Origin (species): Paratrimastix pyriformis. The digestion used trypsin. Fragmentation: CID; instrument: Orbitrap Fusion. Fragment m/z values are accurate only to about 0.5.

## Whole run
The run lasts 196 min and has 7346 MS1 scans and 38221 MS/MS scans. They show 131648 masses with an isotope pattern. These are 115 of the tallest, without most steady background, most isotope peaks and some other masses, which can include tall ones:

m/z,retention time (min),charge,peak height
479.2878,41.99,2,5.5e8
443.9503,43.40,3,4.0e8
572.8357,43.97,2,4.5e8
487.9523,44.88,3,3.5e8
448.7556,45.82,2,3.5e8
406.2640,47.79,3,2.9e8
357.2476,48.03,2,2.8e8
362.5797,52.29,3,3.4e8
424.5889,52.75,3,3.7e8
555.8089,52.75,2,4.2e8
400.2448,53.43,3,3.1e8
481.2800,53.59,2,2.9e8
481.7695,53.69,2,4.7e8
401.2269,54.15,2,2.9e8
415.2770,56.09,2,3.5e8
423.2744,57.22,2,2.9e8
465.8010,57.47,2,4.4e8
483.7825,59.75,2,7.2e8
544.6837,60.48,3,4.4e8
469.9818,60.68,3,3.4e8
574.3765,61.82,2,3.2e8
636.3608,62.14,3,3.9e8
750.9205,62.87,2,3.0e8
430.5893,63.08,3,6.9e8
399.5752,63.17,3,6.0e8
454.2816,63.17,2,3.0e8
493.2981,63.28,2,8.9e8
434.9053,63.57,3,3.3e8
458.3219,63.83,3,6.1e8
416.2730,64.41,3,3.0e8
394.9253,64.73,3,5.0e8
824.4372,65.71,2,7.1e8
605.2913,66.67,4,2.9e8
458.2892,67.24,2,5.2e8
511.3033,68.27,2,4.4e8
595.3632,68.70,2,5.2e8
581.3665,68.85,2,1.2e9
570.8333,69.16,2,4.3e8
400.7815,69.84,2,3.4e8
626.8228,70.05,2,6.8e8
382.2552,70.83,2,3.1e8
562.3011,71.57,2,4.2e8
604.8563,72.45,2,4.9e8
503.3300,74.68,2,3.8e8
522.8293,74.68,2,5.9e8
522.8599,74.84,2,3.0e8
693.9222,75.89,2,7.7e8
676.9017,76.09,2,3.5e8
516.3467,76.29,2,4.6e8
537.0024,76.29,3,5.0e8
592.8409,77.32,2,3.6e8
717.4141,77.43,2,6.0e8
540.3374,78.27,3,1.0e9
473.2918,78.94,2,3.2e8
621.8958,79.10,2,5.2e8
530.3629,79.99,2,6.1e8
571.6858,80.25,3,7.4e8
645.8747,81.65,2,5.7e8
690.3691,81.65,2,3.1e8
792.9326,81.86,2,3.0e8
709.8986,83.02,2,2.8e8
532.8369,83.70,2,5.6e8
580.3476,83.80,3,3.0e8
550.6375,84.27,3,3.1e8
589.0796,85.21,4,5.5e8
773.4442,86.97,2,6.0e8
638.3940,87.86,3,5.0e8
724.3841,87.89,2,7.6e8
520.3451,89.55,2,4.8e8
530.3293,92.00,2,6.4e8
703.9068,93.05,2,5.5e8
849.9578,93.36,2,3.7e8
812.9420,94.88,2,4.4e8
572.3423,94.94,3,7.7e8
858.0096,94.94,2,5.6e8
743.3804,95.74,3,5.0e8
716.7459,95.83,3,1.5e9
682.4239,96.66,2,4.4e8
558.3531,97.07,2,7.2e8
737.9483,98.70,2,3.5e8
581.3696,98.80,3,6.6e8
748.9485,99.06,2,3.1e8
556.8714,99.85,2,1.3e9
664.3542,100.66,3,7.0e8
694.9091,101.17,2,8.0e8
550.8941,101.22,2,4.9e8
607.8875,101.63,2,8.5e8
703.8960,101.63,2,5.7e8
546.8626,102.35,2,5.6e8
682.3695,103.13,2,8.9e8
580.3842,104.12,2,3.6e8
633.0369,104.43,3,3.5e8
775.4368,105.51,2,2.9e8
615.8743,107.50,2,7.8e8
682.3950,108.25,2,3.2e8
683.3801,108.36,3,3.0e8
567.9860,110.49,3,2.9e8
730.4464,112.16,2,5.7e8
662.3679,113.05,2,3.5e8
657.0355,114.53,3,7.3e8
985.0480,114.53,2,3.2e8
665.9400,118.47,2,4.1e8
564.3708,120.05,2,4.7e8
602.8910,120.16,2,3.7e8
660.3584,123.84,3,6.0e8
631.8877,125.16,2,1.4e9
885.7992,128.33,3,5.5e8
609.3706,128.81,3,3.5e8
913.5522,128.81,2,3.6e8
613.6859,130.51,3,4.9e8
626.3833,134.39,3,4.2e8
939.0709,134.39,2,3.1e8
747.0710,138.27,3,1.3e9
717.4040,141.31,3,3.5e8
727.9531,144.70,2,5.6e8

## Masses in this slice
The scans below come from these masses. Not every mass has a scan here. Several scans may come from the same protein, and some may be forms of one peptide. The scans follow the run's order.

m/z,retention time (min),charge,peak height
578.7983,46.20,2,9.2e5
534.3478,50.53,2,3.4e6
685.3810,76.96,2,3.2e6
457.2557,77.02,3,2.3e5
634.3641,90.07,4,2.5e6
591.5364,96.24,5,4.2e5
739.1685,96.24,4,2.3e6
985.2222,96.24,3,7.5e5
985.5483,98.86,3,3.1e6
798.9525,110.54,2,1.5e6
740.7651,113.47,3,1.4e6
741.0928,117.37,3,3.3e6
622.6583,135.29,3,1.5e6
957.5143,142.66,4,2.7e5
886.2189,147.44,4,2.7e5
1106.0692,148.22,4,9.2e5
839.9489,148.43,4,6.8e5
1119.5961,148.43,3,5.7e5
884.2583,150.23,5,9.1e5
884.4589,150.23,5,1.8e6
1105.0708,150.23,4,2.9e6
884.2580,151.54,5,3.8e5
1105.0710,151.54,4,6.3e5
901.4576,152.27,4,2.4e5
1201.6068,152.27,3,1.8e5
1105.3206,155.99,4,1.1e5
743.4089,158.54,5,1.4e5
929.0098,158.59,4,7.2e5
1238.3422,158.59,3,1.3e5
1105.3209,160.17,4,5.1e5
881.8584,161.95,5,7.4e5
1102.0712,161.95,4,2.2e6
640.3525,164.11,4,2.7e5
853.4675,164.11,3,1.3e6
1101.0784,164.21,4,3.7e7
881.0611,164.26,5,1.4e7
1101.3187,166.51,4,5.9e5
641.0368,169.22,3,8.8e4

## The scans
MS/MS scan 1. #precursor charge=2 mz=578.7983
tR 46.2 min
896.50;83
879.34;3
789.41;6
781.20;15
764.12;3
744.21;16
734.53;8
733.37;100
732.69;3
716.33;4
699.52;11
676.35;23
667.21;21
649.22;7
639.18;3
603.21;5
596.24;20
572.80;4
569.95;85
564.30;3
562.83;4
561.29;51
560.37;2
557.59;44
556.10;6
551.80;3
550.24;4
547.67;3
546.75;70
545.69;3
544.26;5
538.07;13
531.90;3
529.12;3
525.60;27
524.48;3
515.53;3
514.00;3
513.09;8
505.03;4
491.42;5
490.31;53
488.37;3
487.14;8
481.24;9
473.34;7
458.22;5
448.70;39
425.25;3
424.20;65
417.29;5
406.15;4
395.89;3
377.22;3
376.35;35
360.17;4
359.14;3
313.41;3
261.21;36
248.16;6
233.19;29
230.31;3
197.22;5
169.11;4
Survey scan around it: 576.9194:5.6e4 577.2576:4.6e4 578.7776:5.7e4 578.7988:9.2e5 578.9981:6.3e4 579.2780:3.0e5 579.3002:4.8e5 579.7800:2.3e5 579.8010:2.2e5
Call: M(ox)LYGDANK(tmt)
How sure: firm
From: NAD(P) transhydrogenase, mitochondrial (PAPYR_8461, B0F474)
Peak assignments:
m/z 733.37: y5
m/z 569.95: p-H2O(2+)
m/z 896.50: y6
m/z 424.20: b3
m/z 490.31: y2
m/z 561.29: y3
m/z 448.70: y6(2+)
m/z 261.21: b2
m/z 376.35: y1
m/z 233.19: a2
m/z 676.35: y4
m/z 667.21: b6
m/z 596.24: b5
m/z 781.20: b7
m/z 481.24: b4
m/z 734.53: y5+i
m/z 473.34: y2-NH3
m/z 649.22: b6-H2O
m/z 491.42: y2+i
m/z 406.15: b3-H2O
m/z 716.33: y5-NH3
m/z 425.25: b3+i
m/z 377.22: y1+i

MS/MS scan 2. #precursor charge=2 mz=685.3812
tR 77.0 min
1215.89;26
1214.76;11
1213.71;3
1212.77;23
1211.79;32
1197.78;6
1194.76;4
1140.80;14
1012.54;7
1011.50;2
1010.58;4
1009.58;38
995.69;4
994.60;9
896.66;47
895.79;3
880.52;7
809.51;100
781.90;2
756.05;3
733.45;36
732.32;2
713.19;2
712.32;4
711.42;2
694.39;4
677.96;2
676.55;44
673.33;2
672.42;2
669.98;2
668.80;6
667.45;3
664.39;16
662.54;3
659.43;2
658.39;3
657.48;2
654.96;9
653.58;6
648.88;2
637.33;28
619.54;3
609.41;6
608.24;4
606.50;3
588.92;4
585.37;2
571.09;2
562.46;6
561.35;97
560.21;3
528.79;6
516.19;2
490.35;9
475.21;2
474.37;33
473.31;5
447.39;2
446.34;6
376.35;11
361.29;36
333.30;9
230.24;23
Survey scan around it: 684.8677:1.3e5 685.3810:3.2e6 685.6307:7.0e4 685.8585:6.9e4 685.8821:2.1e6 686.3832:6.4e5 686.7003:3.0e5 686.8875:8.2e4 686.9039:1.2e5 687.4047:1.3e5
Against scan 1, this peptide measures about 213.17 Da heavier. Recurring here: that scan's y1, y2, y3, y5 and y6. Shifted by that mass: scan 1's b2 to 474.37, b3 to 637.33, b4 to 694.39, b5 to 809.51, b6 to 880.52.
Call: (tmt)-MLYGDANK(tmt)
How sure: firm
From: NAD(P) transhydrogenase, mitochondrial (PAPYR_8461, B0F474)
Peak assignments:
m/z 809.51: b5
m/z 561.35: y3
m/z 896.66: y6
m/z 1009.58: y7
m/z 733.45: y5
m/z 361.29: b1
m/z 474.37: b2
m/z 637.33: b3
m/z 376.35: y1
m/z 490.35: y2
m/z 333.30: a1
m/z 994.60: b7
m/z 880.52: b6
m/z 446.34: a2
m/z 562.46: y3+i
m/z 609.41: a3
m/z 473.31: y2-NH3
m/z 995.69: b7+i
m/z 694.39: b4
m/z 1010.58: y7+i
m/z 658.39: y4-H2O
m/z 619.54: b3-H2O
m/z 475.21: b2+i

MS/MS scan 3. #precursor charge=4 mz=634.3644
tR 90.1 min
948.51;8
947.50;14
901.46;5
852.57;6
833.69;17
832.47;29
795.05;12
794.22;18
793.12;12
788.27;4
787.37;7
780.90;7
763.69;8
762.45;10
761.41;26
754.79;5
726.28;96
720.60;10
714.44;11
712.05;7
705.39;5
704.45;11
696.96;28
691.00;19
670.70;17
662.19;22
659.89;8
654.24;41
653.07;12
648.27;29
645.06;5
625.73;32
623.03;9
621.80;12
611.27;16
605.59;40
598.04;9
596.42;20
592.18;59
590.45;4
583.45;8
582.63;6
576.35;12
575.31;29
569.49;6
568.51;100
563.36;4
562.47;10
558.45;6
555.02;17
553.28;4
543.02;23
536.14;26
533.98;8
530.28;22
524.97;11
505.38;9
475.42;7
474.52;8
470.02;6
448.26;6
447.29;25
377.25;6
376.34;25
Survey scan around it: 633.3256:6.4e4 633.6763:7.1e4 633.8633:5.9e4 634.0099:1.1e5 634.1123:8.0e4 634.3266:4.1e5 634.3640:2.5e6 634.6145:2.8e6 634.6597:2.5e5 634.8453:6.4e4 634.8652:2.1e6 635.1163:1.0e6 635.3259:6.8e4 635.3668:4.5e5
Call: (tmt)-K(tmt)FGFAVTIQHN(deam)AGEQAK(tmt)
How sure: fair
Other contenders: (tmt)-K(tmt)FGFAVTIQHNAGEQ(deam)AK(tmt) - speculative; (tmt)-K(tmt)FGFAVTIQ(deam)HNAGEQAK(tmt) - speculative
Positional isomers that this scan does not fully resolve.
From: NAD(P) transhydrogenase, mitochondrial (PAPYR_8461, B0F474)
Peak assignments, taking the likeliest candidate:
m/z 568.51: b11(3+)
m/z 726.28: b9(2+)
m/z 592.18: b12(3+)
m/z 605.59: b7(2+)
m/z 832.47: y6
m/z 575.31: y3
m/z 761.41: y5
m/z 376.34: y1
m/z 447.29: y2
m/z 543.02: y8(2+)
m/z 662.19: b8(2+)
m/z 555.02: b6(2+)
m/z 947.50: y7
m/z 576.35: y3+i
m/z 653.07: b8-H2O(2+)
m/z 704.45: y4
m/z 762.45: y5+i
m/z 505.38: b5(2+)
m/z 948.51: y7+i
m/z 448.26: y2+i
m/z 377.25: y1+i
m/z 705.39: y4+i

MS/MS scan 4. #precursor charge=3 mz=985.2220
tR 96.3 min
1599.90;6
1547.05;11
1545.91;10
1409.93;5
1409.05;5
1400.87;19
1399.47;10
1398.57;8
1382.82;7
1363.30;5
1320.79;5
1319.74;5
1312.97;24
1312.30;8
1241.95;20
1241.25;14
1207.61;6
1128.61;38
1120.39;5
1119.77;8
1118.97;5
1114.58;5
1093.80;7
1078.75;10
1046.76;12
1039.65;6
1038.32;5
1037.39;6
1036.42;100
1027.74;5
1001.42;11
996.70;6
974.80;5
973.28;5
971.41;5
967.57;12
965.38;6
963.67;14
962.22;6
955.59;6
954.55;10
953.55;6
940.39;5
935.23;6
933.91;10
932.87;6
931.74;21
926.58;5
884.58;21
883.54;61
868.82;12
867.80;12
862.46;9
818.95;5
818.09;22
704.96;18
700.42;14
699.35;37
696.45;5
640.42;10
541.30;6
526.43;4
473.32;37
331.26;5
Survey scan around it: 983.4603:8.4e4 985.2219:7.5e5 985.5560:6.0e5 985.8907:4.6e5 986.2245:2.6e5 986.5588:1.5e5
Call: (tmt)-TPLVQDAPK(tmt)PEVQETYPEPK(tmt)
How sure: firm
From: NAD(P) transhydrogenase, mitochondrial (PAPYR_8461, B0F474)
Peak assignments:
m/z 1036.42: y14(2+)
m/z 883.54: b6
m/z 1128.61: b16(2+)
m/z 473.32: y2
m/z 699.35: y4
m/z 818.09: b11(2+)
m/z 884.58: b6+i
m/z 931.74: b13(2+)
m/z 704.96: b9(2+)
m/z 700.42: y4+i
m/z 1241.25: b18(2+)
m/z 963.67: y6
m/z 1046.76: b15(2+)
m/z 867.80: b12(2+)
m/z 1547.05: y11+i
m/z 1545.91: y11
m/z 640.42: b4
m/z 954.55: b7
m/z 862.46: y5
m/z 1312.30: y19(2+)
m/z 1093.80: y15(2+)
m/z 541.30: b3
m/z 955.59: b7+i
m/z 331.26: b1
m/z 926.58: a7
m/z 1320.79: y9+i
m/z 1409.93: b9+i
m/z 1319.74: y9
m/z 1409.05: b9

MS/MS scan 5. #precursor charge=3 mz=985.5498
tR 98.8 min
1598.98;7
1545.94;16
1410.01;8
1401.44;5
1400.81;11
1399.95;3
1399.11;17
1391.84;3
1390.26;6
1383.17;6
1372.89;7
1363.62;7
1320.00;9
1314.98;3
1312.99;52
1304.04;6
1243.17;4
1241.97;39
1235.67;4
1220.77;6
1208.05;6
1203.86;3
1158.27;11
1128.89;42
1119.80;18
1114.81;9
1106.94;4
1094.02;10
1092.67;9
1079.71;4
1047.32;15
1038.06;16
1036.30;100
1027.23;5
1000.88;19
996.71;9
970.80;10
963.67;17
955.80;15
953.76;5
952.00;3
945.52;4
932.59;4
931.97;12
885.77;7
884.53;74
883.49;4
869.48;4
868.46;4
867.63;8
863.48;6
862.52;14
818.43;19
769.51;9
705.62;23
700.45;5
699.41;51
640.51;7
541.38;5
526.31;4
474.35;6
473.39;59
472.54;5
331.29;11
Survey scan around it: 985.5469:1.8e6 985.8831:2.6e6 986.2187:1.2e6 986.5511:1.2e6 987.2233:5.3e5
Compared with scan 4, this peptide measures about 0.98 Da heavier. The peaks in common include that scan's y2, y4, y5, y6, y9, y11, y14(2+) and y15(2+).
Call: (tmt)-TPLVQ(deam)DAPK(tmt)PEVQETYPEPK(tmt)
How sure: firm
From: NAD(P) transhydrogenase, mitochondrial (PAPYR_8461, B0F474)
Peak assignments:
m/z 1036.30: y14(2+)
m/z 884.53: b6
m/z 473.39: y2
m/z 1312.99: y19(2+)
m/z 699.41: y4
m/z 1128.89: b16(2+)
m/z 1241.97: b18(2+)
m/z 705.62: b9(2+)
m/z 1000.88: y13(2+)
m/z 818.43: b11(2+)
m/z 1119.80: b16-H2O(2+)
m/z 963.67: y6
m/z 1038.06: b15-H2O(2+)
m/z 1545.94: y11
m/z 955.80: b7
m/z 1047.32: b15(2+)
m/z 862.52: y5
m/z 931.97: b13(2+)
m/z 1158.27: y16(2+)
m/z 331.29: b1
m/z 1094.02: y15(2+)
m/z 1320.00: y9
m/z 996.71: b14(2+)
m/z 769.51: b5
m/z 1092.67: y7
m/z 867.63: b6-NH3
m/z 1410.01: b9
m/z 640.51: b4
m/z 1220.77: y8
m/z 863.48: y5+i
m/z 474.35: y2+i
m/z 1208.05: y17(2+)
m/z 541.38: b3
m/z 700.45: y4+i
m/z 1027.23: y14-H2O(2+)
m/z 868.46: b6-NH3+i
m/z 945.52: y6-H2O
m/z 1391.84: b9-H2O
m/z 952.00: y12(2+)

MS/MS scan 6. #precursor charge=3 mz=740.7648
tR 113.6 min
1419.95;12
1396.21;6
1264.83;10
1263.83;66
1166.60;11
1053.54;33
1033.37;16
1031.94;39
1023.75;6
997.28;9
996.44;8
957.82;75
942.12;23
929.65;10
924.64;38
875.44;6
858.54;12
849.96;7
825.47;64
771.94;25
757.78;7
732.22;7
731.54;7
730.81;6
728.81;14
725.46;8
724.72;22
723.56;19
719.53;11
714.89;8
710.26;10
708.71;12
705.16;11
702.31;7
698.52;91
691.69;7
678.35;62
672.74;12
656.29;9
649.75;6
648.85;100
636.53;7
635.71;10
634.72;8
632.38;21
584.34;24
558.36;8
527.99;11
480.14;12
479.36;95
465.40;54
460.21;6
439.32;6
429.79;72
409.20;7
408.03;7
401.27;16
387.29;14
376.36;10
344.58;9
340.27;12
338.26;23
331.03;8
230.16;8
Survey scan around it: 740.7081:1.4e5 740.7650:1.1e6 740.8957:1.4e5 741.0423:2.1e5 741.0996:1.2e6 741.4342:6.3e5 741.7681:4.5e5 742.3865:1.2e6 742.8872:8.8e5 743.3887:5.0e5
Call: (tmt)-K(tmt)TIGVPLEVFPNEYR
How sure: firm
From: NAD(P) transhydrogenase, mitochondrial (PAPYR_8461, B0F474)
Peak assignments:
m/z 648.85: b8(2+)
m/z 479.36: b5(2+)
m/z 698.52: b9(2+)
m/z 957.82: b5
m/z 429.79: b4(2+)
m/z 1263.83: y10
m/z 825.47: y6
m/z 678.35: y5
m/z 924.64: y7
m/z 1053.54: y8
m/z 771.94: b10(2+)
m/z 942.12: b13(2+)
m/z 338.26: y2
m/z 632.38: y10(2+)
m/z 401.27: b3(2+)
m/z 1419.95: y12
m/z 858.54: b4
m/z 1166.60: y9
m/z 1264.83: y10+i
m/z 1023.75: b14(2+)
m/z 1396.21: b9

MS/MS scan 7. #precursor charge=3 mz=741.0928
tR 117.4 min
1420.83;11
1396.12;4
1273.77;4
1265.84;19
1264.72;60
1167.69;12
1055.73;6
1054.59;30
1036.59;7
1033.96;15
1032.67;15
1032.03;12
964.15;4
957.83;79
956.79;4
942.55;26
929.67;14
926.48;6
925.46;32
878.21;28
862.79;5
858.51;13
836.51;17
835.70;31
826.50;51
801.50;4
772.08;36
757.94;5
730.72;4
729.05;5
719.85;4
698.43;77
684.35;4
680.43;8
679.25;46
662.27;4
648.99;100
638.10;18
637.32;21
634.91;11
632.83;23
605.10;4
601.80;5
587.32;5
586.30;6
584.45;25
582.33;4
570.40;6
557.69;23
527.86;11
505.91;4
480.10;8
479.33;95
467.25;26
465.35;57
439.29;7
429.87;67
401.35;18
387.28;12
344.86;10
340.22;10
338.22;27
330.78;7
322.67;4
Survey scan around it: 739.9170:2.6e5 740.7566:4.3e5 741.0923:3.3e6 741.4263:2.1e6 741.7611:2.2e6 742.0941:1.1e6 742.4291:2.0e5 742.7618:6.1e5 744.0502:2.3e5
Compared with scan 6, the neutral mass is about 0.98 Da heavier. The peaks in common include that scan's b5(2+), b8(2+), b9, b9(2+), b10(2+), b13(2+), y2 and y10(2+).
Call: (tmt)-K(tmt)TIGVPLEVFPN(deam)EYR
How sure: firm
From: NAD(P) transhydrogenase, mitochondrial (PAPYR_8461, B0F474)
Peak assignments:
m/z 648.99: b8(2+)
m/z 479.33: b5(2+)
m/z 957.83: b5
m/z 698.43: b9(2+)
m/z 429.87: b4(2+)
m/z 1264.72: y10
m/z 826.50: y6
m/z 679.25: y5
m/z 772.08: b10(2+)
m/z 925.46: y7
m/z 1054.59: y8 or b6
m/z 878.21: b12(2+)
m/z 338.22: y2
m/z 467.25: y3
m/z 942.55: b13(2+)
m/z 584.45: y9(2+) or b7(2+)
m/z 632.83: y10(2+)
m/z 1265.84: y10+i
m/z 401.35: b3(2+)
m/z 929.67: a5
m/z 858.51: b4
m/z 1167.69: y9 or b7
m/z 527.86: y8(2+) or b6(2+)
m/z 1420.83: y12
m/z 344.86: b2(2+)
m/z 340.22: y5(2+)
m/z 680.43: y5+i
m/z 926.48: y7+i
m/z 1396.12: b9
m/z 582.33: y4
m/z 662.27: y5-NH3
m/z 801.50: b3

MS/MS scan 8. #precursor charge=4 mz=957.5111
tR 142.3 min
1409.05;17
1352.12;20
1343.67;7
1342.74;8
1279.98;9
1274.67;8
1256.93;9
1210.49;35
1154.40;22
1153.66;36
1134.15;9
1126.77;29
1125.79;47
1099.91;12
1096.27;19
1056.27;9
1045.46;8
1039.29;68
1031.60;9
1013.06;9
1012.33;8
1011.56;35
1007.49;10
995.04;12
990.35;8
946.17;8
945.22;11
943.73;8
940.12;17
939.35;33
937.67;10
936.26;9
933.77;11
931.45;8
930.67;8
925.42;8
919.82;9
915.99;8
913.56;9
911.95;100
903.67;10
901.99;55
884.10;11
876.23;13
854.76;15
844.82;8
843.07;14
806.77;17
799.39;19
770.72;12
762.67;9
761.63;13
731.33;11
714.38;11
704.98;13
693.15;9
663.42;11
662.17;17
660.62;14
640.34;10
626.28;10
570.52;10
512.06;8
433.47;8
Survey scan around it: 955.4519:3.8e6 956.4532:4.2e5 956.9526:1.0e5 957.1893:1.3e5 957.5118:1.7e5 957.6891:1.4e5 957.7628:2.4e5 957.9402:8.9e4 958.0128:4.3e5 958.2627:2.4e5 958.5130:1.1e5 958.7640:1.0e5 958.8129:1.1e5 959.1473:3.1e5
Call: (tmt)-VIGANDIVNPDALDNPASPIANM(ox)PVIHAWEAK(tmt)
How sure: good
From: NAD(P) transhydrogenase, mitochondrial (PAPYR_8461, B0F474)
Peak assignments:
m/z 911.95: y14(2+)
m/z 1039.29: y17(2+)
m/z 1125.79: b9
m/z 1153.66: y19(2+)
m/z 1210.49: y20(2+)
m/z 1011.56: b8
m/z 1126.77: b9+i
m/z 1352.12: y23(2+)
m/z 1096.27: y18(2+)
m/z 799.39: b6
m/z 1409.05: y24(2+) or b12
m/z 806.77: y12(2+)
m/z 731.33: y18(3+)
m/z 570.52: b4
m/z 1279.98: y9
m/z 1274.67: b23(2+)

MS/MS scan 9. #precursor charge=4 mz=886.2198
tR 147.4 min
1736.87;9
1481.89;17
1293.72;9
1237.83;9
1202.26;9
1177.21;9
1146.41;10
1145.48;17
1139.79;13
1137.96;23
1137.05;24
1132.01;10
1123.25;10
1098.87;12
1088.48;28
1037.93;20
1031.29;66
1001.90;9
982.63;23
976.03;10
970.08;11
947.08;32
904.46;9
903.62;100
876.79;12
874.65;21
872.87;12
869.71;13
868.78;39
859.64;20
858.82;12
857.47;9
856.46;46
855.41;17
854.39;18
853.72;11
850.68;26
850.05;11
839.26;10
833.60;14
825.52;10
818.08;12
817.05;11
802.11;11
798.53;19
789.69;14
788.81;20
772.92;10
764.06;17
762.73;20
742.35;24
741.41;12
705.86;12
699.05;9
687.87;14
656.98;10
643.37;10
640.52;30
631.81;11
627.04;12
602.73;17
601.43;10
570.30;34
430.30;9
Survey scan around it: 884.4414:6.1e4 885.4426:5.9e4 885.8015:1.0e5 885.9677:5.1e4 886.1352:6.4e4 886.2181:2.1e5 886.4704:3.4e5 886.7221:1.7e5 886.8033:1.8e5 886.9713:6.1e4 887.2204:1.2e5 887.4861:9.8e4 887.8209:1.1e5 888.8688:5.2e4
Call: (tmt)-ANDIVNPDALDNPASPIANMPVIHAWEAK(tmt)
How sure: firm
From: NAD(P) transhydrogenase, mitochondrial (PAPYR_8461, B0F474)
Peak assignments:
m/z 903.62: y14(2+)
m/z 1031.29: y17(2+)
m/z 856.46: b6
m/z 868.78: b15(2+)
m/z 570.30: b9(2+)
m/z 947.08: y15(2+)
m/z 640.52: y9(2+)
m/z 1088.48: y18(2+)
m/z 742.35: b5
m/z 982.63: y16(2+)
m/z 798.53: y12(2+)
m/z 1481.89: b12
m/z 687.87: y17(3+)
m/z 833.60: y5
m/z 1139.79: b9
m/z 802.11: y20(3+)
m/z 1123.25: b20-H2O(2+)
m/z 1132.01: b20(2+)
m/z 825.52: b14(2+) or y21(3+)
m/z 643.37: b4
m/z 1736.87: b15
m/z 430.30: y2-NH3
m/z 857.47: b6+i
m/z 1237.83: y21(2+)
m/z 1202.26: y20(2+)

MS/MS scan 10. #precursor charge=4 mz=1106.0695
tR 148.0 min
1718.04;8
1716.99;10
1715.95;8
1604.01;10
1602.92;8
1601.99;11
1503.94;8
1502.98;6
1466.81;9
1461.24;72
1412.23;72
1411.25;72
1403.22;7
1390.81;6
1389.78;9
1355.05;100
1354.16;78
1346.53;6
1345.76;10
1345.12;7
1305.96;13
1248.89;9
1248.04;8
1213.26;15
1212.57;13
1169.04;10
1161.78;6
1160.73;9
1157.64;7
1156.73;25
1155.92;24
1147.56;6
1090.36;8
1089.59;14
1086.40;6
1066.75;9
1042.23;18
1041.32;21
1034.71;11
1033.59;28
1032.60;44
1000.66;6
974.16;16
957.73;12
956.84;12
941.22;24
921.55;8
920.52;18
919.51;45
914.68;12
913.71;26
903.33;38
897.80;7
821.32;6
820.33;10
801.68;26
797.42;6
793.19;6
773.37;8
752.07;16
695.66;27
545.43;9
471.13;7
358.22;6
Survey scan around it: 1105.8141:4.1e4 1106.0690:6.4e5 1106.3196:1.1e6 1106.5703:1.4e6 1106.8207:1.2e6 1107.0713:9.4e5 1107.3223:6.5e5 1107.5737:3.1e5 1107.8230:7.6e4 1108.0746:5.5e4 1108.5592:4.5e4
Call: (tmt)-TDC(cam)TLVIGANDIVNPDALDNPASPIANM(ox)PVIHAW(kyn)EAK(tmt)
How sure: speculative
From: NAD(P) transhydrogenase, mitochondrial (PAPYR_8461, B0F474), if the peptide is right
Peak assignments:
m/z 1354.16: y23(2+)
m/z 919.51: b6
m/z 1032.60: b7
m/z 1033.59: b7+i
m/z 695.66: b11(2+)
m/z 913.71: y14(2+)
m/z 801.68: b13(2+)
m/z 1155.92: y19(2+)
m/z 941.22: y24(3+)
m/z 1041.32: y17(2+)
m/z 920.52: b6+i
m/z 752.07: b12(2+)
m/z 974.16: y25(3+)
m/z 1089.59: b8
m/z 1212.57: y20(2+)
m/z 1601.99: b13
m/z 1716.99: b14+i
m/z 820.33: b5
m/z 1160.73: b9
m/z 1389.78: b11
m/z 545.43: b8(2+)
m/z 1602.92: b13+i
m/z 1715.95: b14
m/z 1248.04: y21(2+)
m/z 1502.98: b12
m/z 358.22: y1-H2O
m/z 1161.78: b9+i
m/z 1390.81: b11+i
m/z 821.32: b5+i

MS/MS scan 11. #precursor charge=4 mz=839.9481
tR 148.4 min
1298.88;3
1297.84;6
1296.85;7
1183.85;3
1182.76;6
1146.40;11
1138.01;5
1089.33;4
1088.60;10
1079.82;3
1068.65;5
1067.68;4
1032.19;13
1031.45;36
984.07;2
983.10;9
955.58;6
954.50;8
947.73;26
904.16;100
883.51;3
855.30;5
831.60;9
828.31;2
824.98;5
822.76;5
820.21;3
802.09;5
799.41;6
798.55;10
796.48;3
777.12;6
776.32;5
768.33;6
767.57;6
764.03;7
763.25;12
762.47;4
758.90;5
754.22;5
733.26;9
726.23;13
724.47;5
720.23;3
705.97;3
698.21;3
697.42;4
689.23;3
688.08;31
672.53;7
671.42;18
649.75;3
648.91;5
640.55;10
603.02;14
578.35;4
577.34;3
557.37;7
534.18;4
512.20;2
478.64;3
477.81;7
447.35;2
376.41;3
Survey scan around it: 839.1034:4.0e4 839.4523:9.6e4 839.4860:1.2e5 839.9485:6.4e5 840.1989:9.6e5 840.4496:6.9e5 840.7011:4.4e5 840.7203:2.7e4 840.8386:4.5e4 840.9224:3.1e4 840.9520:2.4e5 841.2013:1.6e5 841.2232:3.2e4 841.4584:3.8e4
Relative to scan 9, the neutral mass is about 185.09 Da lighter. Recurring here: scan 9's y9(2+), y12(2+), y17(2+) and y17(3+). Shifted by that mass: that scan's b5 to 557.37 (b3 here), b6 to 671.42 (b4 here), b9 to 954.50 (b7 here), b12 to 1296.85 (b10 here).
Call: (tmt)-DIVNPDALDNPASPIANMPVIHAWEAK(tmt)
How sure: firm
From: NAD(P) transhydrogenase, mitochondrial (PAPYR_8461, B0F474)
Peak assignments:
m/z 1031.45: y17(2+)
m/z 688.08: y17(3+)
m/z 671.42: b4
m/z 603.02: y14(3+)
m/z 763.25: y11(2+)
m/z 640.55: y9(2+)
m/z 798.55: y12(2+)
m/z 954.50: b7
m/z 1296.85: b10
m/z 672.53: b4+i
m/z 557.37: b3
m/z 768.33: b5
m/z 955.58: b7+i
m/z 1297.84: b10+i
m/z 824.98: b14(2+)
m/z 1067.68: b8
m/z 762.47: y4
m/z 883.51: b6
m/z 376.41: y1
m/z 447.35: y2

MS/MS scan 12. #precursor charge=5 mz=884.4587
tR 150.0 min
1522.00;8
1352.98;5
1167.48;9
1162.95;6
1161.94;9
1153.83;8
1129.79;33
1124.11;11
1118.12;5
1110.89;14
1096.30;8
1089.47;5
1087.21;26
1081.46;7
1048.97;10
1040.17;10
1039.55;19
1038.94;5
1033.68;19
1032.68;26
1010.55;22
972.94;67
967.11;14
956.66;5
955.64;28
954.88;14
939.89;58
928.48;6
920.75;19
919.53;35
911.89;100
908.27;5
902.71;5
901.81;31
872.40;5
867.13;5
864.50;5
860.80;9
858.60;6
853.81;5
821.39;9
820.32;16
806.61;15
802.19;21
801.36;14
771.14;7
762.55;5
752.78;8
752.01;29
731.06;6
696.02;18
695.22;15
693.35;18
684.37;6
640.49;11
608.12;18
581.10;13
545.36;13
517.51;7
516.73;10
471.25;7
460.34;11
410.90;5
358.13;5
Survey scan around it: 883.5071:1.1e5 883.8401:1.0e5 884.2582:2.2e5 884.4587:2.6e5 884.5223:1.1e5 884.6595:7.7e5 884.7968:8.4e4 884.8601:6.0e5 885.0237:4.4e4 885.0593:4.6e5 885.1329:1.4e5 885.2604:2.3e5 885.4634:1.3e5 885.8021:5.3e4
Call: (tmt)-TDC(cam)TLVIGANDIVNPDALDNPASPIANM(ox)PVIHAWEAK(tmt) selected as M+1
How sure: good
From: NAD(P) transhydrogenase, mitochondrial (PAPYR_8461, B0F474)
Peak assignments:
m/z 911.89: y14(2+)
m/z 972.94: y25(3+)
m/z 939.89: y24(3+)
m/z 919.53: b6
m/z 901.81: y23(3+)
m/z 752.01: b12(2+)
m/z 1032.68: b7
m/z 1010.55: y26(3+)
m/z 1033.68: b7+i
m/z 820.32: b5
m/z 806.61: y12(2+)
m/z 545.36: b8(2+)
m/z 581.10: b9(2+)
m/z 460.34: b6(2+)
m/z 640.49: y9(2+)
m/z 1048.97: y27(3+)
m/z 821.39: b5+i
m/z 1153.83: y19(2+)
m/z 1096.30: y18(2+)
m/z 771.14: y11(2+)
m/z 1089.47: b8
m/z 762.55: y4

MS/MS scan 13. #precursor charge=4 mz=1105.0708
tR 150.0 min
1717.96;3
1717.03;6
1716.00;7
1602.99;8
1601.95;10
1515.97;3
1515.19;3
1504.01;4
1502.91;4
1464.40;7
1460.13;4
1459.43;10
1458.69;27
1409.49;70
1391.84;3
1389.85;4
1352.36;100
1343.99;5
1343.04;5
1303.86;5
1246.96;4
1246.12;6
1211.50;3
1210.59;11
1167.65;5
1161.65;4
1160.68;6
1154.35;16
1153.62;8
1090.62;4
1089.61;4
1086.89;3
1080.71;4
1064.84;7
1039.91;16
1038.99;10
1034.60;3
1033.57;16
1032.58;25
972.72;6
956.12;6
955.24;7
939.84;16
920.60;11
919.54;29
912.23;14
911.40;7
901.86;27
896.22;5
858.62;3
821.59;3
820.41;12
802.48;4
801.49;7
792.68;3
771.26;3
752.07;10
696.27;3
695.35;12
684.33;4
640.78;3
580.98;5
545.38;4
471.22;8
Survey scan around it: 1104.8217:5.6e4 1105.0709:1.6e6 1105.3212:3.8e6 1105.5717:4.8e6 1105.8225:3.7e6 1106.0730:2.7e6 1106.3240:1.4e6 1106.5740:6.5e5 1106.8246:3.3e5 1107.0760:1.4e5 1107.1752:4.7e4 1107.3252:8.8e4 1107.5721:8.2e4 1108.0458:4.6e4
Relative to scan 8, the neutral mass is about 590.24 Da heavier. Shared peaks include scan 8's y17(2+) and y19(2+). Moved by the same mass: that scan's b4 to 1160.68 (b9 here), b6 to 1389.85 (b11 here), b8 to 1601.95 (b13 here), b9 to 1716.00 (b14 here).
Call: (tmt)-TDC(cam)TLVIGANDIVNPDALDNPASPIANM(ox)PVIHAWEAK(tmt)
How sure: good
From: NAD(P) transhydrogenase, mitochondrial (PAPYR_8461, B0F474)
Peak assignments:
m/z 919.54: b6
m/z 1458.69: y25(2+)
m/z 901.86: y23(3+)
m/z 1032.58: b7
m/z 1033.57: b7+i
m/z 939.84: y24(3+)
m/z 820.41: b5
m/z 695.35: b11(2+)
m/z 1210.59: y20(2+) or b21-H2O(2+)
m/z 920.60: b6+i
m/z 1038.99: y17(2+)
m/z 1601.95: b13
m/z 752.07: b12(2+)
m/z 1153.62: y19(2+)
m/z 1602.99: b13+i
m/z 1716.00: b14
m/z 955.24: y15(2+)
m/z 1717.03: b14+i
m/z 1160.68: b9
m/z 1502.91: b12
m/z 1161.65: b9+i
m/z 1389.85: b11
m/z 1504.01: b12+i
m/z 1089.61: b8
m/z 821.59: b5+i

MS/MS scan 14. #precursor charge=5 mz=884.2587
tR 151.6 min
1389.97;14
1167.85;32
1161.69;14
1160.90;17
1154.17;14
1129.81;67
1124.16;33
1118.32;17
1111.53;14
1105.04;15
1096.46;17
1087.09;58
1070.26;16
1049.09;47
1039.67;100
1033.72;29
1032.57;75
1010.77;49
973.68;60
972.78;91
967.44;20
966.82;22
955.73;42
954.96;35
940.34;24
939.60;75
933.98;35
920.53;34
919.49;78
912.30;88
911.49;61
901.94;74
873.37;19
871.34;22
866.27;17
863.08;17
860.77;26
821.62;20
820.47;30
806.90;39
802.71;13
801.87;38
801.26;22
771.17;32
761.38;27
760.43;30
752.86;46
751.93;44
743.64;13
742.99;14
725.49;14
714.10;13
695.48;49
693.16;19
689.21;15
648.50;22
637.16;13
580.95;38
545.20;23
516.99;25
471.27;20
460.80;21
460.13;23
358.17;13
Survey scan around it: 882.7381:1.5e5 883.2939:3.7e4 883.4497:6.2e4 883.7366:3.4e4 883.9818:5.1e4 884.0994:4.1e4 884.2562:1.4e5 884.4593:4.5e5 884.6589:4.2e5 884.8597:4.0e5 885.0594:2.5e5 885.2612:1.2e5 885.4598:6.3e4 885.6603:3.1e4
The same neutral mass as scan 13, at another charge, but 2 min later. Shared peaks include scan 13's b5, b6, b7 and y24(3+).
Call: (tmt)-TDC(cam)TLVIGANDIVNPDALDNPASPIANM(ox)PVIHAWEAK(tmt)
How sure: good
Other contenders: (tmt)-TDC(cam)TLVIGANDIVNPDALDNPASPIANMPVIHAW(ox)EAK(tmt) - speculative
Positional isomers that this scan does not fully resolve.
From: NAD(P) transhydrogenase, mitochondrial (PAPYR_8461, B0F474)
Peak assignments, taking the likeliest candidate:
m/z 972.78: y25(3+)
m/z 919.49: b6
m/z 939.60: y24(3+)
m/z 1032.57: b7
m/z 911.49: y14(2+)
m/z 920.53: b6+i
m/z 771.17: y11(2+)
m/z 820.47: b5
m/z 1033.72: b7+i
m/z 516.99: b7(2+)
m/z 821.62: b5+i
m/z 1096.46: y18(2+)
m/z 1105.04: b19-H2O(2+)
m/z 689.21: b4-H2O
m/z 714.10: y10(2+)
m/z 358.17: y1-H2O

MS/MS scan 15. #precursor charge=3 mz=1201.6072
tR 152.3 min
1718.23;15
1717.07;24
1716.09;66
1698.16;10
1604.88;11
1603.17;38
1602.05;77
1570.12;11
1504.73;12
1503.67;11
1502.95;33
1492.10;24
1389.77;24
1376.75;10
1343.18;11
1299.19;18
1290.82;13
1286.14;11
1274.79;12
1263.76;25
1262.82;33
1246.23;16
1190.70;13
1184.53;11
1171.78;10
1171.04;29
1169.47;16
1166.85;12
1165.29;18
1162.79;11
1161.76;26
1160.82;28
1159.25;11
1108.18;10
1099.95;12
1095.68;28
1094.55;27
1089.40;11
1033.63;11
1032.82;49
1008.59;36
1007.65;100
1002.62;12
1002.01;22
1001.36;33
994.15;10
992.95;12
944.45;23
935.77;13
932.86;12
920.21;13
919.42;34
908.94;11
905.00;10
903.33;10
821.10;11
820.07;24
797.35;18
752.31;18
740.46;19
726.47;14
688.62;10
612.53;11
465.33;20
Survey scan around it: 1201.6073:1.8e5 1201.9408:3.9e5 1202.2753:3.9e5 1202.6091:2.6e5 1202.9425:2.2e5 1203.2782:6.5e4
Against scan 13, the neutral mass is about 814.45 Da lighter. The peaks in common include that scan's b6, b7, b9, b11, b12, b13 and b14.
Call: (tmt)-TDC(cam)TLVIGANDIVNPDALDNPASPIANM(ox)PVIH
How sure: firm
From: NAD(P) transhydrogenase, mitochondrial (PAPYR_8461, B0F474)
Peak assignments:
m/z 1007.65: y9
m/z 1602.05: b13
m/z 1716.09: b14
m/z 1032.82: b7
m/z 1603.17: b13+i
m/z 1008.59: y9+i
m/z 919.42: b6
m/z 1262.82: y12
m/z 1001.36: y19(2+)
m/z 1502.95: b12
m/z 1160.82: b9
m/z 1094.55: y10
m/z 1263.76: y12+i
m/z 1492.10: y14
m/z 1389.77: b11
m/z 1717.07: b14+i
m/z 465.33: y4
m/z 1165.29: y22(2+)
m/z 797.35: y7
m/z 1246.23: b22-H2O(2+)
m/z 726.47: y6
m/z 935.77: y18-H2O(2+)
m/z 1274.79: b10
m/z 1286.14: y25(2+)
m/z 612.53: y5
m/z 1570.12: b28(2+)
m/z 1604.88: y15
m/z 1033.63: b7+i
m/z 1376.75: y13

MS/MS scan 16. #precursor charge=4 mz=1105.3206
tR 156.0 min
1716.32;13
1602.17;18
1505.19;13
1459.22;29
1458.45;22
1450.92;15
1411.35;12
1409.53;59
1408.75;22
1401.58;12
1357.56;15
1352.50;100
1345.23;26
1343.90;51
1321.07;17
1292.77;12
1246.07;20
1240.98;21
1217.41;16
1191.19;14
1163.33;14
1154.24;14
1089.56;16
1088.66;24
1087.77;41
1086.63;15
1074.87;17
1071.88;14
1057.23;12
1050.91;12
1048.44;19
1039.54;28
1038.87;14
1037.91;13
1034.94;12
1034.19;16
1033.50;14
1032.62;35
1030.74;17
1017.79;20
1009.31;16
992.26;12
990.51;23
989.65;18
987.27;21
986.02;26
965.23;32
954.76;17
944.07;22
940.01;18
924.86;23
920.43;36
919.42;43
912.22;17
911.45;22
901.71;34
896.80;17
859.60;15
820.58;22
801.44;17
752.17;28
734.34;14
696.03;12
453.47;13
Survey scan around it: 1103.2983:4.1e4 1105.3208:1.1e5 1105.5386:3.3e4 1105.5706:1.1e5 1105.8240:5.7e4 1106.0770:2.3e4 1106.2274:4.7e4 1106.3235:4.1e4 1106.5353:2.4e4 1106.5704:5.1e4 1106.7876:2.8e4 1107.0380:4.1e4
Call: (tmt)-TDC(cam)TLVIGANDIVNPDALDNPASPIANM(ox)PVIHAWEAK(tmt) selected as M+1
How sure: tentative
Other contenders: (tmt)-TDC(cam)TLVIGAN(deam)DIVNPDALDNPASPIANM(ox)PVIHAWEAK(tmt) - speculative; (tmt)-TDC(cam)TLVIGANDIVNPDALDN(deam)PASPIANM(ox)PVIHAWEAK(tmt) - speculative
From: NAD(P) transhydrogenase, mitochondrial (PAPYR_8461, B0F474), if the peptide is right
Peak assignments, taking the likeliest candidate:
m/z 919.42: b6
m/z 1032.62: b7
m/z 901.71: y23(3+)
m/z 1458.45: y25(2+)
m/z 820.58: b5
m/z 1408.75: y24(2+) or y10-H2O
m/z 1246.07: y21(2+) or b22-H2O(2+)
m/z 1033.50: b7+i

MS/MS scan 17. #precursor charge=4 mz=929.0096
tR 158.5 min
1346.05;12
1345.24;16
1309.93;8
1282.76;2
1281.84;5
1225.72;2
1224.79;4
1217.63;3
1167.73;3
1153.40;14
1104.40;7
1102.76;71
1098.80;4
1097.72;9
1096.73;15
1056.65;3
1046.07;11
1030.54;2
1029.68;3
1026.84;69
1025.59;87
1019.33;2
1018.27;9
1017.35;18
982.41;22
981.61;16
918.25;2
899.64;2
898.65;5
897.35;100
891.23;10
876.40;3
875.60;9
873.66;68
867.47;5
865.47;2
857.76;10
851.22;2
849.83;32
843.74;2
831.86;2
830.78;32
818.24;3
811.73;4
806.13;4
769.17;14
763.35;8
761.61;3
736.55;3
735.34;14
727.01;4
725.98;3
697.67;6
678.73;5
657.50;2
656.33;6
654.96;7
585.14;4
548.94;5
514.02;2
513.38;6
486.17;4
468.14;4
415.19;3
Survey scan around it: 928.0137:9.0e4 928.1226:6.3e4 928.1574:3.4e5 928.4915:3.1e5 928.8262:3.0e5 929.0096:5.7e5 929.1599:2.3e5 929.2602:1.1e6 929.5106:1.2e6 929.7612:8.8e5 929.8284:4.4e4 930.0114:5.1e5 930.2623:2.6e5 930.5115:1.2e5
Call: (tmt)-MLYGDANK(tmt)VALDIVAGLTQGGAAPAPAAAAATER
How sure: good
From: NAD(P) transhydrogenase, mitochondrial (PAPYR_8461, B0F474)
Peak assignments:
m/z 1025.59: y11
m/z 1017.35: b15(2+)
m/z 981.61: b14(2+)
m/z 1345.24: b23(2+)
m/z 1096.73: y12
m/z 1046.07: b16(2+)
m/z 857.76: y9
m/z 875.60: b12(2+)
m/z 1097.72: y12+i
m/z 1281.84: y15
m/z 548.94: y12(2+)
m/z 1224.79: y14
m/z 761.61: b10(2+)
m/z 1167.73: y13
m/z 1225.72: y14+i
m/z 1282.76: y15+i

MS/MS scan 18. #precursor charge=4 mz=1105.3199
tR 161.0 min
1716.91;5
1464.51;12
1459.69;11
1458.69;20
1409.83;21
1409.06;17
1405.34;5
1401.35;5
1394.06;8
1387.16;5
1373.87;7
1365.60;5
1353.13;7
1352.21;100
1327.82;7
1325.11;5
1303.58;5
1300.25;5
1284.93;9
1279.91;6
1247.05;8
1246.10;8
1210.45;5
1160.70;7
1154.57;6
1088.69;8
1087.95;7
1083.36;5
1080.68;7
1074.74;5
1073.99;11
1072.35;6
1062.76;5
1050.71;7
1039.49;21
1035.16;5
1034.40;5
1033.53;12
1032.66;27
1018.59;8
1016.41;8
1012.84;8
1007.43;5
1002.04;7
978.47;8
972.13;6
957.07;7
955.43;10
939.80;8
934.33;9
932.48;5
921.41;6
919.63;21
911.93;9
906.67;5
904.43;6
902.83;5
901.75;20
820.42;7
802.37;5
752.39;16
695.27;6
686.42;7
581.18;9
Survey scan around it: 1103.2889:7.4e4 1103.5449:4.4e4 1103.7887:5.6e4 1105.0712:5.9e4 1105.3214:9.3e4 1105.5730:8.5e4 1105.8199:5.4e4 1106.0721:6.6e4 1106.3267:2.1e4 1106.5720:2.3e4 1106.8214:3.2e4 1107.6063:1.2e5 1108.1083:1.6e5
Relative to scan 14, this peptide measures about 0.99 Da heavier. The peaks in common include that scan's b5, b6, b7 and y14(2+).
Call: (tmt)-TDC(cam)TLVIGANDIVNPDALDNPASPIAN(deam)M(ox)PVIHAWEAK(tmt)
How sure: fair
Other contenders: (tmt)-TDC(cam)TLVIGANDIVNPDALDN(deam)PASPIANM(ox)PVIHAWEAK(tmt) - speculative
Positional isomers that this scan does not fully resolve.
From: NAD(P) transhydrogenase, mitochondrial (PAPYR_8461, B0F474), if the peptide is right
Peak assignments, taking the likeliest candidate:
m/z 1352.21: y23(2+)
m/z 1032.66: b7
m/z 1039.49: y17(2+)
m/z 919.63: b6
m/z 1458.69: y25(2+)
m/z 1409.06: y24(2+)
m/z 1033.53: b7+i
m/z 911.93: y14(2+)
m/z 1160.70: b9
m/z 820.42: b5
m/z 1279.91: y9
m/z 1303.58: y22(2+)
m/z 802.37: b5-H2O

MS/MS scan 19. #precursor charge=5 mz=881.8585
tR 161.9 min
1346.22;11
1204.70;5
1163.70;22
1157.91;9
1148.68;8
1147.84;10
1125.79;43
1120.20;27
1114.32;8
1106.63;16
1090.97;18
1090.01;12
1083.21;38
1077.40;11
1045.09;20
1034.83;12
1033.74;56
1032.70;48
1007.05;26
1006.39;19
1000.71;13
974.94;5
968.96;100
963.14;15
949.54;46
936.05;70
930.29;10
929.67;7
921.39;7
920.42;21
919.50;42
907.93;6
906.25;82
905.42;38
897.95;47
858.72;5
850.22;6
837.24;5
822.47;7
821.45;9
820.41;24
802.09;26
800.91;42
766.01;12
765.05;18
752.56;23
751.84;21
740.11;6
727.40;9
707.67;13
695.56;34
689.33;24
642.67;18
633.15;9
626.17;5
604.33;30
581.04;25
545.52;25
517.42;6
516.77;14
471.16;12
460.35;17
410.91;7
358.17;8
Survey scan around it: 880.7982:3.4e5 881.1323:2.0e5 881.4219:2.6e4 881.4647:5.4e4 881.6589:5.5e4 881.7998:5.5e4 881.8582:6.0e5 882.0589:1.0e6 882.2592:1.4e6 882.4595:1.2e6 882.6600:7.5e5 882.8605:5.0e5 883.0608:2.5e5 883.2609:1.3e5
Against scan 13, the neutral mass is about 12.00 Da lighter. Recurring here: scan 13's b5, b6, b7 and b11(2+). Moved by the same mass, divided by the ion's charge: that scan's y19(2+) to 1147.84.
Call: (tmt)-TDC(cam)TLVIGANDIVNPDALDNPASPIANMPVIHAW(kyn)EAK(tmt)
How sure: good
From: NAD(P) transhydrogenase, mitochondrial (PAPYR_8461, B0F474)
Peak assignments:
m/z 968.96: y25(3+)
m/z 1032.70: b7
m/z 919.50: b6
m/z 905.42: y14(2+)
m/z 695.56: b11(2+)
m/z 820.41: b5
m/z 689.33: b4-H2O
m/z 920.42: b6+i
m/z 1006.39: y26(3+)
m/z 765.05: y11(2+)
m/z 642.67: y9(2+)
m/z 1106.63: y29(3+)
m/z 1090.01: y18(2+)
m/z 1147.84: y19(2+)
m/z 821.45: b5+i
m/z 727.40: y18(3+)
m/z 1114.32: b19(2+)
m/z 358.17: y1-H2O

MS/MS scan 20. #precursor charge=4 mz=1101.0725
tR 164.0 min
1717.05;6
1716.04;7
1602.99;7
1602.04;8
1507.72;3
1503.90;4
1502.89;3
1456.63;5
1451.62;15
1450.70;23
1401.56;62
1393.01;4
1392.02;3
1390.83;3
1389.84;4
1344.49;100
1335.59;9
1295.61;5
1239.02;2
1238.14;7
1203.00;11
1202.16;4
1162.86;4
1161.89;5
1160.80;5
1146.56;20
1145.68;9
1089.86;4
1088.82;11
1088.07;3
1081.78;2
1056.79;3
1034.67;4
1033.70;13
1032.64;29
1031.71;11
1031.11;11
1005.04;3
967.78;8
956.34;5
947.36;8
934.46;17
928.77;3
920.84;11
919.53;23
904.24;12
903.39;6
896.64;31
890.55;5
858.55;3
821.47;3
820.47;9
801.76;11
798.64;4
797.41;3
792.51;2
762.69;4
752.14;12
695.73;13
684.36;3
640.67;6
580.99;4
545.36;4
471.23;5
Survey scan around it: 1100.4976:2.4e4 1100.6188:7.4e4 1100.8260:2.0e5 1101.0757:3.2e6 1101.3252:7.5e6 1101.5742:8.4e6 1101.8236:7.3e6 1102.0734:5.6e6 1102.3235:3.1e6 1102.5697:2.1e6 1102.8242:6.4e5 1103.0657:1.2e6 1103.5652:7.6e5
Against scan 19, this peptide measures about 4.00 Da lighter. Shared peaks include that scan's b5, b6, b7 and b11(2+). Moved by the same mass, divided by the ion's charge: scan 19's y9(2+) to 640.67, y18(2+) to 1088.07, y19(2+) to 1145.68.
Call: (tmt)-TDC(cam)TLVIGANDIVNPDALDNPASPIANMPVIHAWEAK(tmt)
How sure: firm
From: NAD(P) transhydrogenase, mitochondrial (PAPYR_8461, B0F474)
Peak assignments:
m/z 1032.64: b7
m/z 1450.70: y25(2+)
m/z 919.53: b6
m/z 934.46: y24(3+)
m/z 695.73: b11(2+)
m/z 1033.70: b7+i
m/z 752.14: b12(2+)
m/z 801.76: b13(2+) or y20(3+)
m/z 1031.11: y17(2+)
m/z 820.47: b5
m/z 1145.68: y19(2+)
m/z 1716.04: b14
m/z 1717.05: b14+i
m/z 640.67: y9(2+)
m/z 1160.80: b9
m/z 1202.16: y20(2+)
m/z 762.69: y4
m/z 798.64: y12(2+)
m/z 1389.84: b11
m/z 1503.90: b12+i
m/z 1502.89: b12
m/z 821.47: b5+i
m/z 1390.83: b11+i
m/z 1088.07: y18(2+)
m/z 1056.79: b18(2+)

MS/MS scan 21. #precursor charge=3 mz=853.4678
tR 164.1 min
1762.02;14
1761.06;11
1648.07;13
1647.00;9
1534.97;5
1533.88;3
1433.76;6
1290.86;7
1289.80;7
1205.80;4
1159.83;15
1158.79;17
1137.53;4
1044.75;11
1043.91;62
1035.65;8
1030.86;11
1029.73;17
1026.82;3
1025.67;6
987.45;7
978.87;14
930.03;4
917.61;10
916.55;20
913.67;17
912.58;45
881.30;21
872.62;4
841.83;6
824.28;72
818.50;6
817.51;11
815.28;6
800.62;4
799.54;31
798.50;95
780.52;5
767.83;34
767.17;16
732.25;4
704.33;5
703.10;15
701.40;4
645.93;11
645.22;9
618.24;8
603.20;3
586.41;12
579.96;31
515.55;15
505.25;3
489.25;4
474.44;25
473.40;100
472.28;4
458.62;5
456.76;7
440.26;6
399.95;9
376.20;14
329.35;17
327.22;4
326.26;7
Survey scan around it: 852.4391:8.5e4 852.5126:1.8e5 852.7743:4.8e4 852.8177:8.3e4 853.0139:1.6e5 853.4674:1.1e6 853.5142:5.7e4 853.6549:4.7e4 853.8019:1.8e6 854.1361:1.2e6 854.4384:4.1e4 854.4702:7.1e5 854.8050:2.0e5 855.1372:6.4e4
Call: (tmt)-VPYDIVLEMDEINPDLPK(tmt)
How sure: firm
From: NAD(P) transhydrogenase, mitochondrial (PAPYR_8461, B0F474)
Peak assignments:
m/z 473.40: y2
m/z 798.50: y5
m/z 824.28: b12(2+)
m/z 1043.91: b16(2+)
m/z 912.58: y6
m/z 767.83: b11(2+)
m/z 799.54: y5+i
m/z 579.96: b8(2+)
m/z 474.44: y2+i
m/z 881.30: b13(2+)
m/z 916.55: b6
m/z 1158.79: b8
m/z 1029.73: b7
m/z 913.67: y6+i
m/z 329.35: b1
m/z 515.55: b7(2+)
m/z 1159.83: b8+i
m/z 703.10: b10(2+)
m/z 376.20: y1
m/z 1762.02: b13+i
m/z 586.41: y3
m/z 817.51: b5
m/z 1761.06: b13
m/z 1030.86: b7+i
m/z 917.61: b6+i
m/z 399.95: y5(2+)
m/z 645.22: b9(2+)
m/z 1647.00: b12
m/z 456.76: y6(2+)
m/z 1290.86: b9+i
m/z 1289.80: b9
m/z 1025.67: y7
m/z 818.50: b5+i
m/z 780.52: y5-H2O
m/z 1026.82: y7+i
m/z 1533.88: b11

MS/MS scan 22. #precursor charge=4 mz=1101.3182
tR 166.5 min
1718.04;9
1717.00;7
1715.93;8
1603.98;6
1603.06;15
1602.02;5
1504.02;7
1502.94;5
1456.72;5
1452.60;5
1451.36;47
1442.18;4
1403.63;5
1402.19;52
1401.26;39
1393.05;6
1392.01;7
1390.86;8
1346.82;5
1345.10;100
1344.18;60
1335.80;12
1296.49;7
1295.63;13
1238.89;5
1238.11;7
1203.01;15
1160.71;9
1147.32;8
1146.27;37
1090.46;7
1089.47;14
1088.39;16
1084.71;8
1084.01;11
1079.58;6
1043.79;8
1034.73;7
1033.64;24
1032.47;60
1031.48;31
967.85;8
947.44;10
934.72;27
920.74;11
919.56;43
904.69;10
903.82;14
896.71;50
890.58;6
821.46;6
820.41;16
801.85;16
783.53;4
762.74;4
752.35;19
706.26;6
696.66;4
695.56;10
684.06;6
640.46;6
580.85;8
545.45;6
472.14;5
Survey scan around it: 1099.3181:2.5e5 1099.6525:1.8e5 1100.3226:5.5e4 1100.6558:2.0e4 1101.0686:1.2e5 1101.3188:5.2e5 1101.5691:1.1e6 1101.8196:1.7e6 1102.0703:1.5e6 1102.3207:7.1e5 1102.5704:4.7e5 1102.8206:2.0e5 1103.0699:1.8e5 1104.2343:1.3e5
Against scan 20, this peptide measures about 0.98 Da heavier. The peaks in common include that scan's b9, b11(2+), b12, b14, y9(2+), y17(2+), y18(2+) and y24(3+).
Call: (tmt)-TDC(cam)TLVIGANDIVNPDALDNPASPIAN(deam)MPVIHAWEAK(tmt)
How sure: fair
From: NAD(P) transhydrogenase, mitochondrial (PAPYR_8461, B0F474), if the peptide is right
Peak assignments:
m/z 1032.47: b7
m/z 1344.18: y23(2+)
m/z 896.71: y23(3+)
m/z 919.56: b6
m/z 1401.26: y24(2+)
m/z 1146.27: y19(2+)
m/z 1031.48: y17(2+)
m/z 934.72: y24(3+)
m/z 1033.64: b7+i
m/z 820.41: b5
m/z 1088.39: y18(2+)
m/z 1203.01: y20(2+)
m/z 1295.63: y22(2+)
m/z 920.74: b6+i
m/z 695.56: b11(2+)
m/z 947.44: y15(2+)
m/z 1160.71: b9
m/z 1043.79: y27(3+)
m/z 1715.93: b14
m/z 967.85: y25(3+)
m/z 1238.11: y21(2+)
m/z 821.46: b5+i
m/z 1079.58: y18-H2O(2+)
m/z 640.46: y9(2+)
m/z 1502.94: b12
m/z 1403.63: b25(2+)

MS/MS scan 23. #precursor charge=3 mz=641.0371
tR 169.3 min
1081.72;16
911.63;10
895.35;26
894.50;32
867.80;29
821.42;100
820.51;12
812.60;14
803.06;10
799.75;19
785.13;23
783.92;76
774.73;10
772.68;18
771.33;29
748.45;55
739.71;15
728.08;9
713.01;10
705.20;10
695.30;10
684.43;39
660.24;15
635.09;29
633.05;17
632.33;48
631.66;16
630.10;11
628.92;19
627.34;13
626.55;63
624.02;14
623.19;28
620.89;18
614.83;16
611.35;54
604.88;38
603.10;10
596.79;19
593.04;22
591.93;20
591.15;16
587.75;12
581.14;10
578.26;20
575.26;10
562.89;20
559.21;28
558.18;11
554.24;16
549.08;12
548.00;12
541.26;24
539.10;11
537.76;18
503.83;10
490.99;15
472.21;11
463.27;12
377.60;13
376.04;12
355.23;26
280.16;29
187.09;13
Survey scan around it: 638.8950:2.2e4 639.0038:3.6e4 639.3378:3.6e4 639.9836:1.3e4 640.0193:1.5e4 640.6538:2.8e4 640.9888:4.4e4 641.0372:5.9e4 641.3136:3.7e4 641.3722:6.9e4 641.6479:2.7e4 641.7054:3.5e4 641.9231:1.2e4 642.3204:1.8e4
Call: (tmt)-VALDIVAGLTQGGAAPAPA
How sure: good
From: NAD(P) transhydrogenase, mitochondrial (PAPYR_8461, B0F474)
Peak assignments:
m/z 783.92: b15(2+)
m/z 748.45: b14(2+)
m/z 611.35: y8
m/z 684.43: b12(2+)
m/z 635.09: p-H2O(3+)
m/z 355.23: y4
m/z 591.93: b10(2+)
m/z 1081.72: b9
m/z 554.24: y7
m/z 187.09: y2
m/z 713.01: b13(2+)
m/z 911.63: b7

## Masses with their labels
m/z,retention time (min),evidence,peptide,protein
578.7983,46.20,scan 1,M(ox)LYGDANK(tmt),"NAD(P) transhydrogenase, mitochondrial (B0F474)"
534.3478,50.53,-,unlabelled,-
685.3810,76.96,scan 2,(tmt)-MLYGDANK(tmt),"NAD(P) transhydrogenase, mitochondrial (B0F474)"
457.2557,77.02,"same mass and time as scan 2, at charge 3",(tmt)-MLYGDANK(tmt),"NAD(P) transhydrogenase, mitochondrial (B0F474)"
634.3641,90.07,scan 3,(tmt)-K(tmt)FGFAVTIQHN(deam)AGEQAK(tmt) (site uncertain),"NAD(P) transhydrogenase, mitochondrial (B0F474)"
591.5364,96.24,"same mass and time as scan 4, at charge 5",(tmt)-TPLVQDAPK(tmt)PEVQETYPEPK(tmt),"NAD(P) transhydrogenase, mitochondrial (B0F474)"
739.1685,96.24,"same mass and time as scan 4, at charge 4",(tmt)-TPLVQDAPK(tmt)PEVQETYPEPK(tmt),"NAD(P) transhydrogenase, mitochondrial (B0F474)"
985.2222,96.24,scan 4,(tmt)-TPLVQDAPK(tmt)PEVQETYPEPK(tmt),"NAD(P) transhydrogenase, mitochondrial (B0F474)"
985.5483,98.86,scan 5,(tmt)-TPLVQ(deam)DAPK(tmt)PEVQETYPEPK(tmt),"NAD(P) transhydrogenase, mitochondrial (B0F474)"
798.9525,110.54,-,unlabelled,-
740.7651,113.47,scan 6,(tmt)-K(tmt)TIGVPLEVFPNEYR,"NAD(P) transhydrogenase, mitochondrial (B0F474)"
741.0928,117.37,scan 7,(tmt)-K(tmt)TIGVPLEVFPN(deam)EYR,"NAD(P) transhydrogenase, mitochondrial (B0F474)"
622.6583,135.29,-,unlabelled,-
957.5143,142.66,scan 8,(tmt)-VIGANDIVNPDALDNPASPIANM(ox)PVIHAWEAK(tmt),"NAD(P) transhydrogenase, mitochondrial (B0F474)"
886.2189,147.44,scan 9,(tmt)-ANDIVNPDALDNPASPIANMPVIHAWEAK(tmt),"NAD(P) transhydrogenase, mitochondrial (B0F474)"
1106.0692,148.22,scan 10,(tmt)-TDC(cam)TLVIGANDIVNPDALDNPASPIANM(ox)PVIHAW(kyn)EAK(tmt) (only a guess),"NAD(P) transhydrogenase, mitochondrial (B0F474), if the peptide is right"
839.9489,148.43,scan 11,(tmt)-DIVNPDALDNPASPIANMPVIHAWEAK(tmt),"NAD(P) transhydrogenase, mitochondrial (B0F474)"
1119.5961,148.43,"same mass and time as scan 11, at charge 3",(tmt)-DIVNPDALDNPASPIANMPVIHAWEAK(tmt),"NAD(P) transhydrogenase, mitochondrial (B0F474)"
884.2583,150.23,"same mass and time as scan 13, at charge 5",(tmt)-TDC(cam)TLVIGANDIVNPDALDNPASPIANM(ox)PVIHAWEAK(tmt),"NAD(P) transhydrogenase, mitochondrial (B0F474)"
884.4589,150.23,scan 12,(tmt)-TDC(cam)TLVIGANDIVNPDALDNPASPIANM(ox)PVIHAWEAK(tmt) selected as M+1,"NAD(P) transhydrogenase, mitochondrial (B0F474)"
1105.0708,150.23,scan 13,(tmt)-TDC(cam)TLVIGANDIVNPDALDNPASPIANM(ox)PVIHAWEAK(tmt),"NAD(P) transhydrogenase, mitochondrial (B0F474)"
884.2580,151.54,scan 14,(tmt)-TDC(cam)TLVIGANDIVNPDALDNPASPIANM(ox)PVIHAWEAK(tmt) (site uncertain),"NAD(P) transhydrogenase, mitochondrial (B0F474)"
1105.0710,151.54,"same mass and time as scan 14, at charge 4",(tmt)-TDC(cam)TLVIGANDIVNPDALDNPASPIANM(ox)PVIHAWEAK(tmt) (site uncertain),"NAD(P) transhydrogenase, mitochondrial (B0F474)"
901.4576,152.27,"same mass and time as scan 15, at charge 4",(tmt)-TDC(cam)TLVIGANDIVNPDALDNPASPIANM(ox)PVIH,"NAD(P) transhydrogenase, mitochondrial (B0F474)"
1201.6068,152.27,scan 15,(tmt)-TDC(cam)TLVIGANDIVNPDALDNPASPIANM(ox)PVIH,"NAD(P) transhydrogenase, mitochondrial (B0F474)"
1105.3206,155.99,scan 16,(tmt)-TDC(cam)TLVIGANDIVNPDALDNPASPIANM(ox)PVIHAWEAK(tmt) selected as M+1 (only a guess),"NAD(P) transhydrogenase, mitochondrial (B0F474), if the peptide is right"
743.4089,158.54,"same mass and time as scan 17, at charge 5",(tmt)-MLYGDANK(tmt)VALDIVAGLTQGGAAPAPAAAAATER,"NAD(P) transhydrogenase, mitochondrial (B0F474)"
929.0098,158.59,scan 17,(tmt)-MLYGDANK(tmt)VALDIVAGLTQGGAAPAPAAAAATER,"NAD(P) transhydrogenase, mitochondrial (B0F474)"
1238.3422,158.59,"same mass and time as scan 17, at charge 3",(tmt)-MLYGDANK(tmt)VALDIVAGLTQGGAAPAPAAAAATER,"NAD(P) transhydrogenase, mitochondrial (B0F474)"
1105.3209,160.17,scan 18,(tmt)-TDC(cam)TLVIGANDIVNPDALDNPASPIAN(deam)M(ox)PVIHAWEAK(tmt) (uncertain),"NAD(P) transhydrogenase, mitochondrial (B0F474), if the peptide is right"
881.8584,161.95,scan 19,(tmt)-TDC(cam)TLVIGANDIVNPDALDNPASPIANMPVIHAW(kyn)EAK(tmt),"NAD(P) transhydrogenase, mitochondrial (B0F474)"
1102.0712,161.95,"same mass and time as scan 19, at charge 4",(tmt)-TDC(cam)TLVIGANDIVNPDALDNPASPIANMPVIHAW(kyn)EAK(tmt),"NAD(P) transhydrogenase, mitochondrial (B0F474)"
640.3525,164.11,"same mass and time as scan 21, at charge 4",(tmt)-VPYDIVLEMDEINPDLPK(tmt),"NAD(P) transhydrogenase, mitochondrial (B0F474)"
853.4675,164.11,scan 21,(tmt)-VPYDIVLEMDEINPDLPK(tmt),"NAD(P) transhydrogenase, mitochondrial (B0F474)"
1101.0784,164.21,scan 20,(tmt)-TDC(cam)TLVIGANDIVNPDALDNPASPIANMPVIHAWEAK(tmt),"NAD(P) transhydrogenase, mitochondrial (B0F474)"
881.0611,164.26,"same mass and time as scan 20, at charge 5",(tmt)-TDC(cam)TLVIGANDIVNPDALDNPASPIANMPVIHAWEAK(tmt),"NAD(P) transhydrogenase, mitochondrial (B0F474)"
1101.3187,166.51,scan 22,(tmt)-TDC(cam)TLVIGANDIVNPDALDNPASPIAN(deam)MPVIHAWEAK(tmt) (uncertain),"NAD(P) transhydrogenase, mitochondrial (B0F474), if the peptide is right"
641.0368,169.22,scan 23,(tmt)-VALDIVAGLTQGGAAPAPA,"NAD(P) transhydrogenase, mitochondrial (B0F474)"

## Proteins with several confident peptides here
- Scans 1, 2, 3, 4, 5, 6, 7, 8, 9, 11, 12, 13, 14, 15, 17, 19, 20, 21 and 23: 12 peptides of NAD(P) transhydrogenase, mitochondrial (PAPYR_8461, B0F474). These scans cover residues 399-453, 481-549 and 562-578 of its 1151 residues. Scans 10, 16, 18 and 22 may belong here too.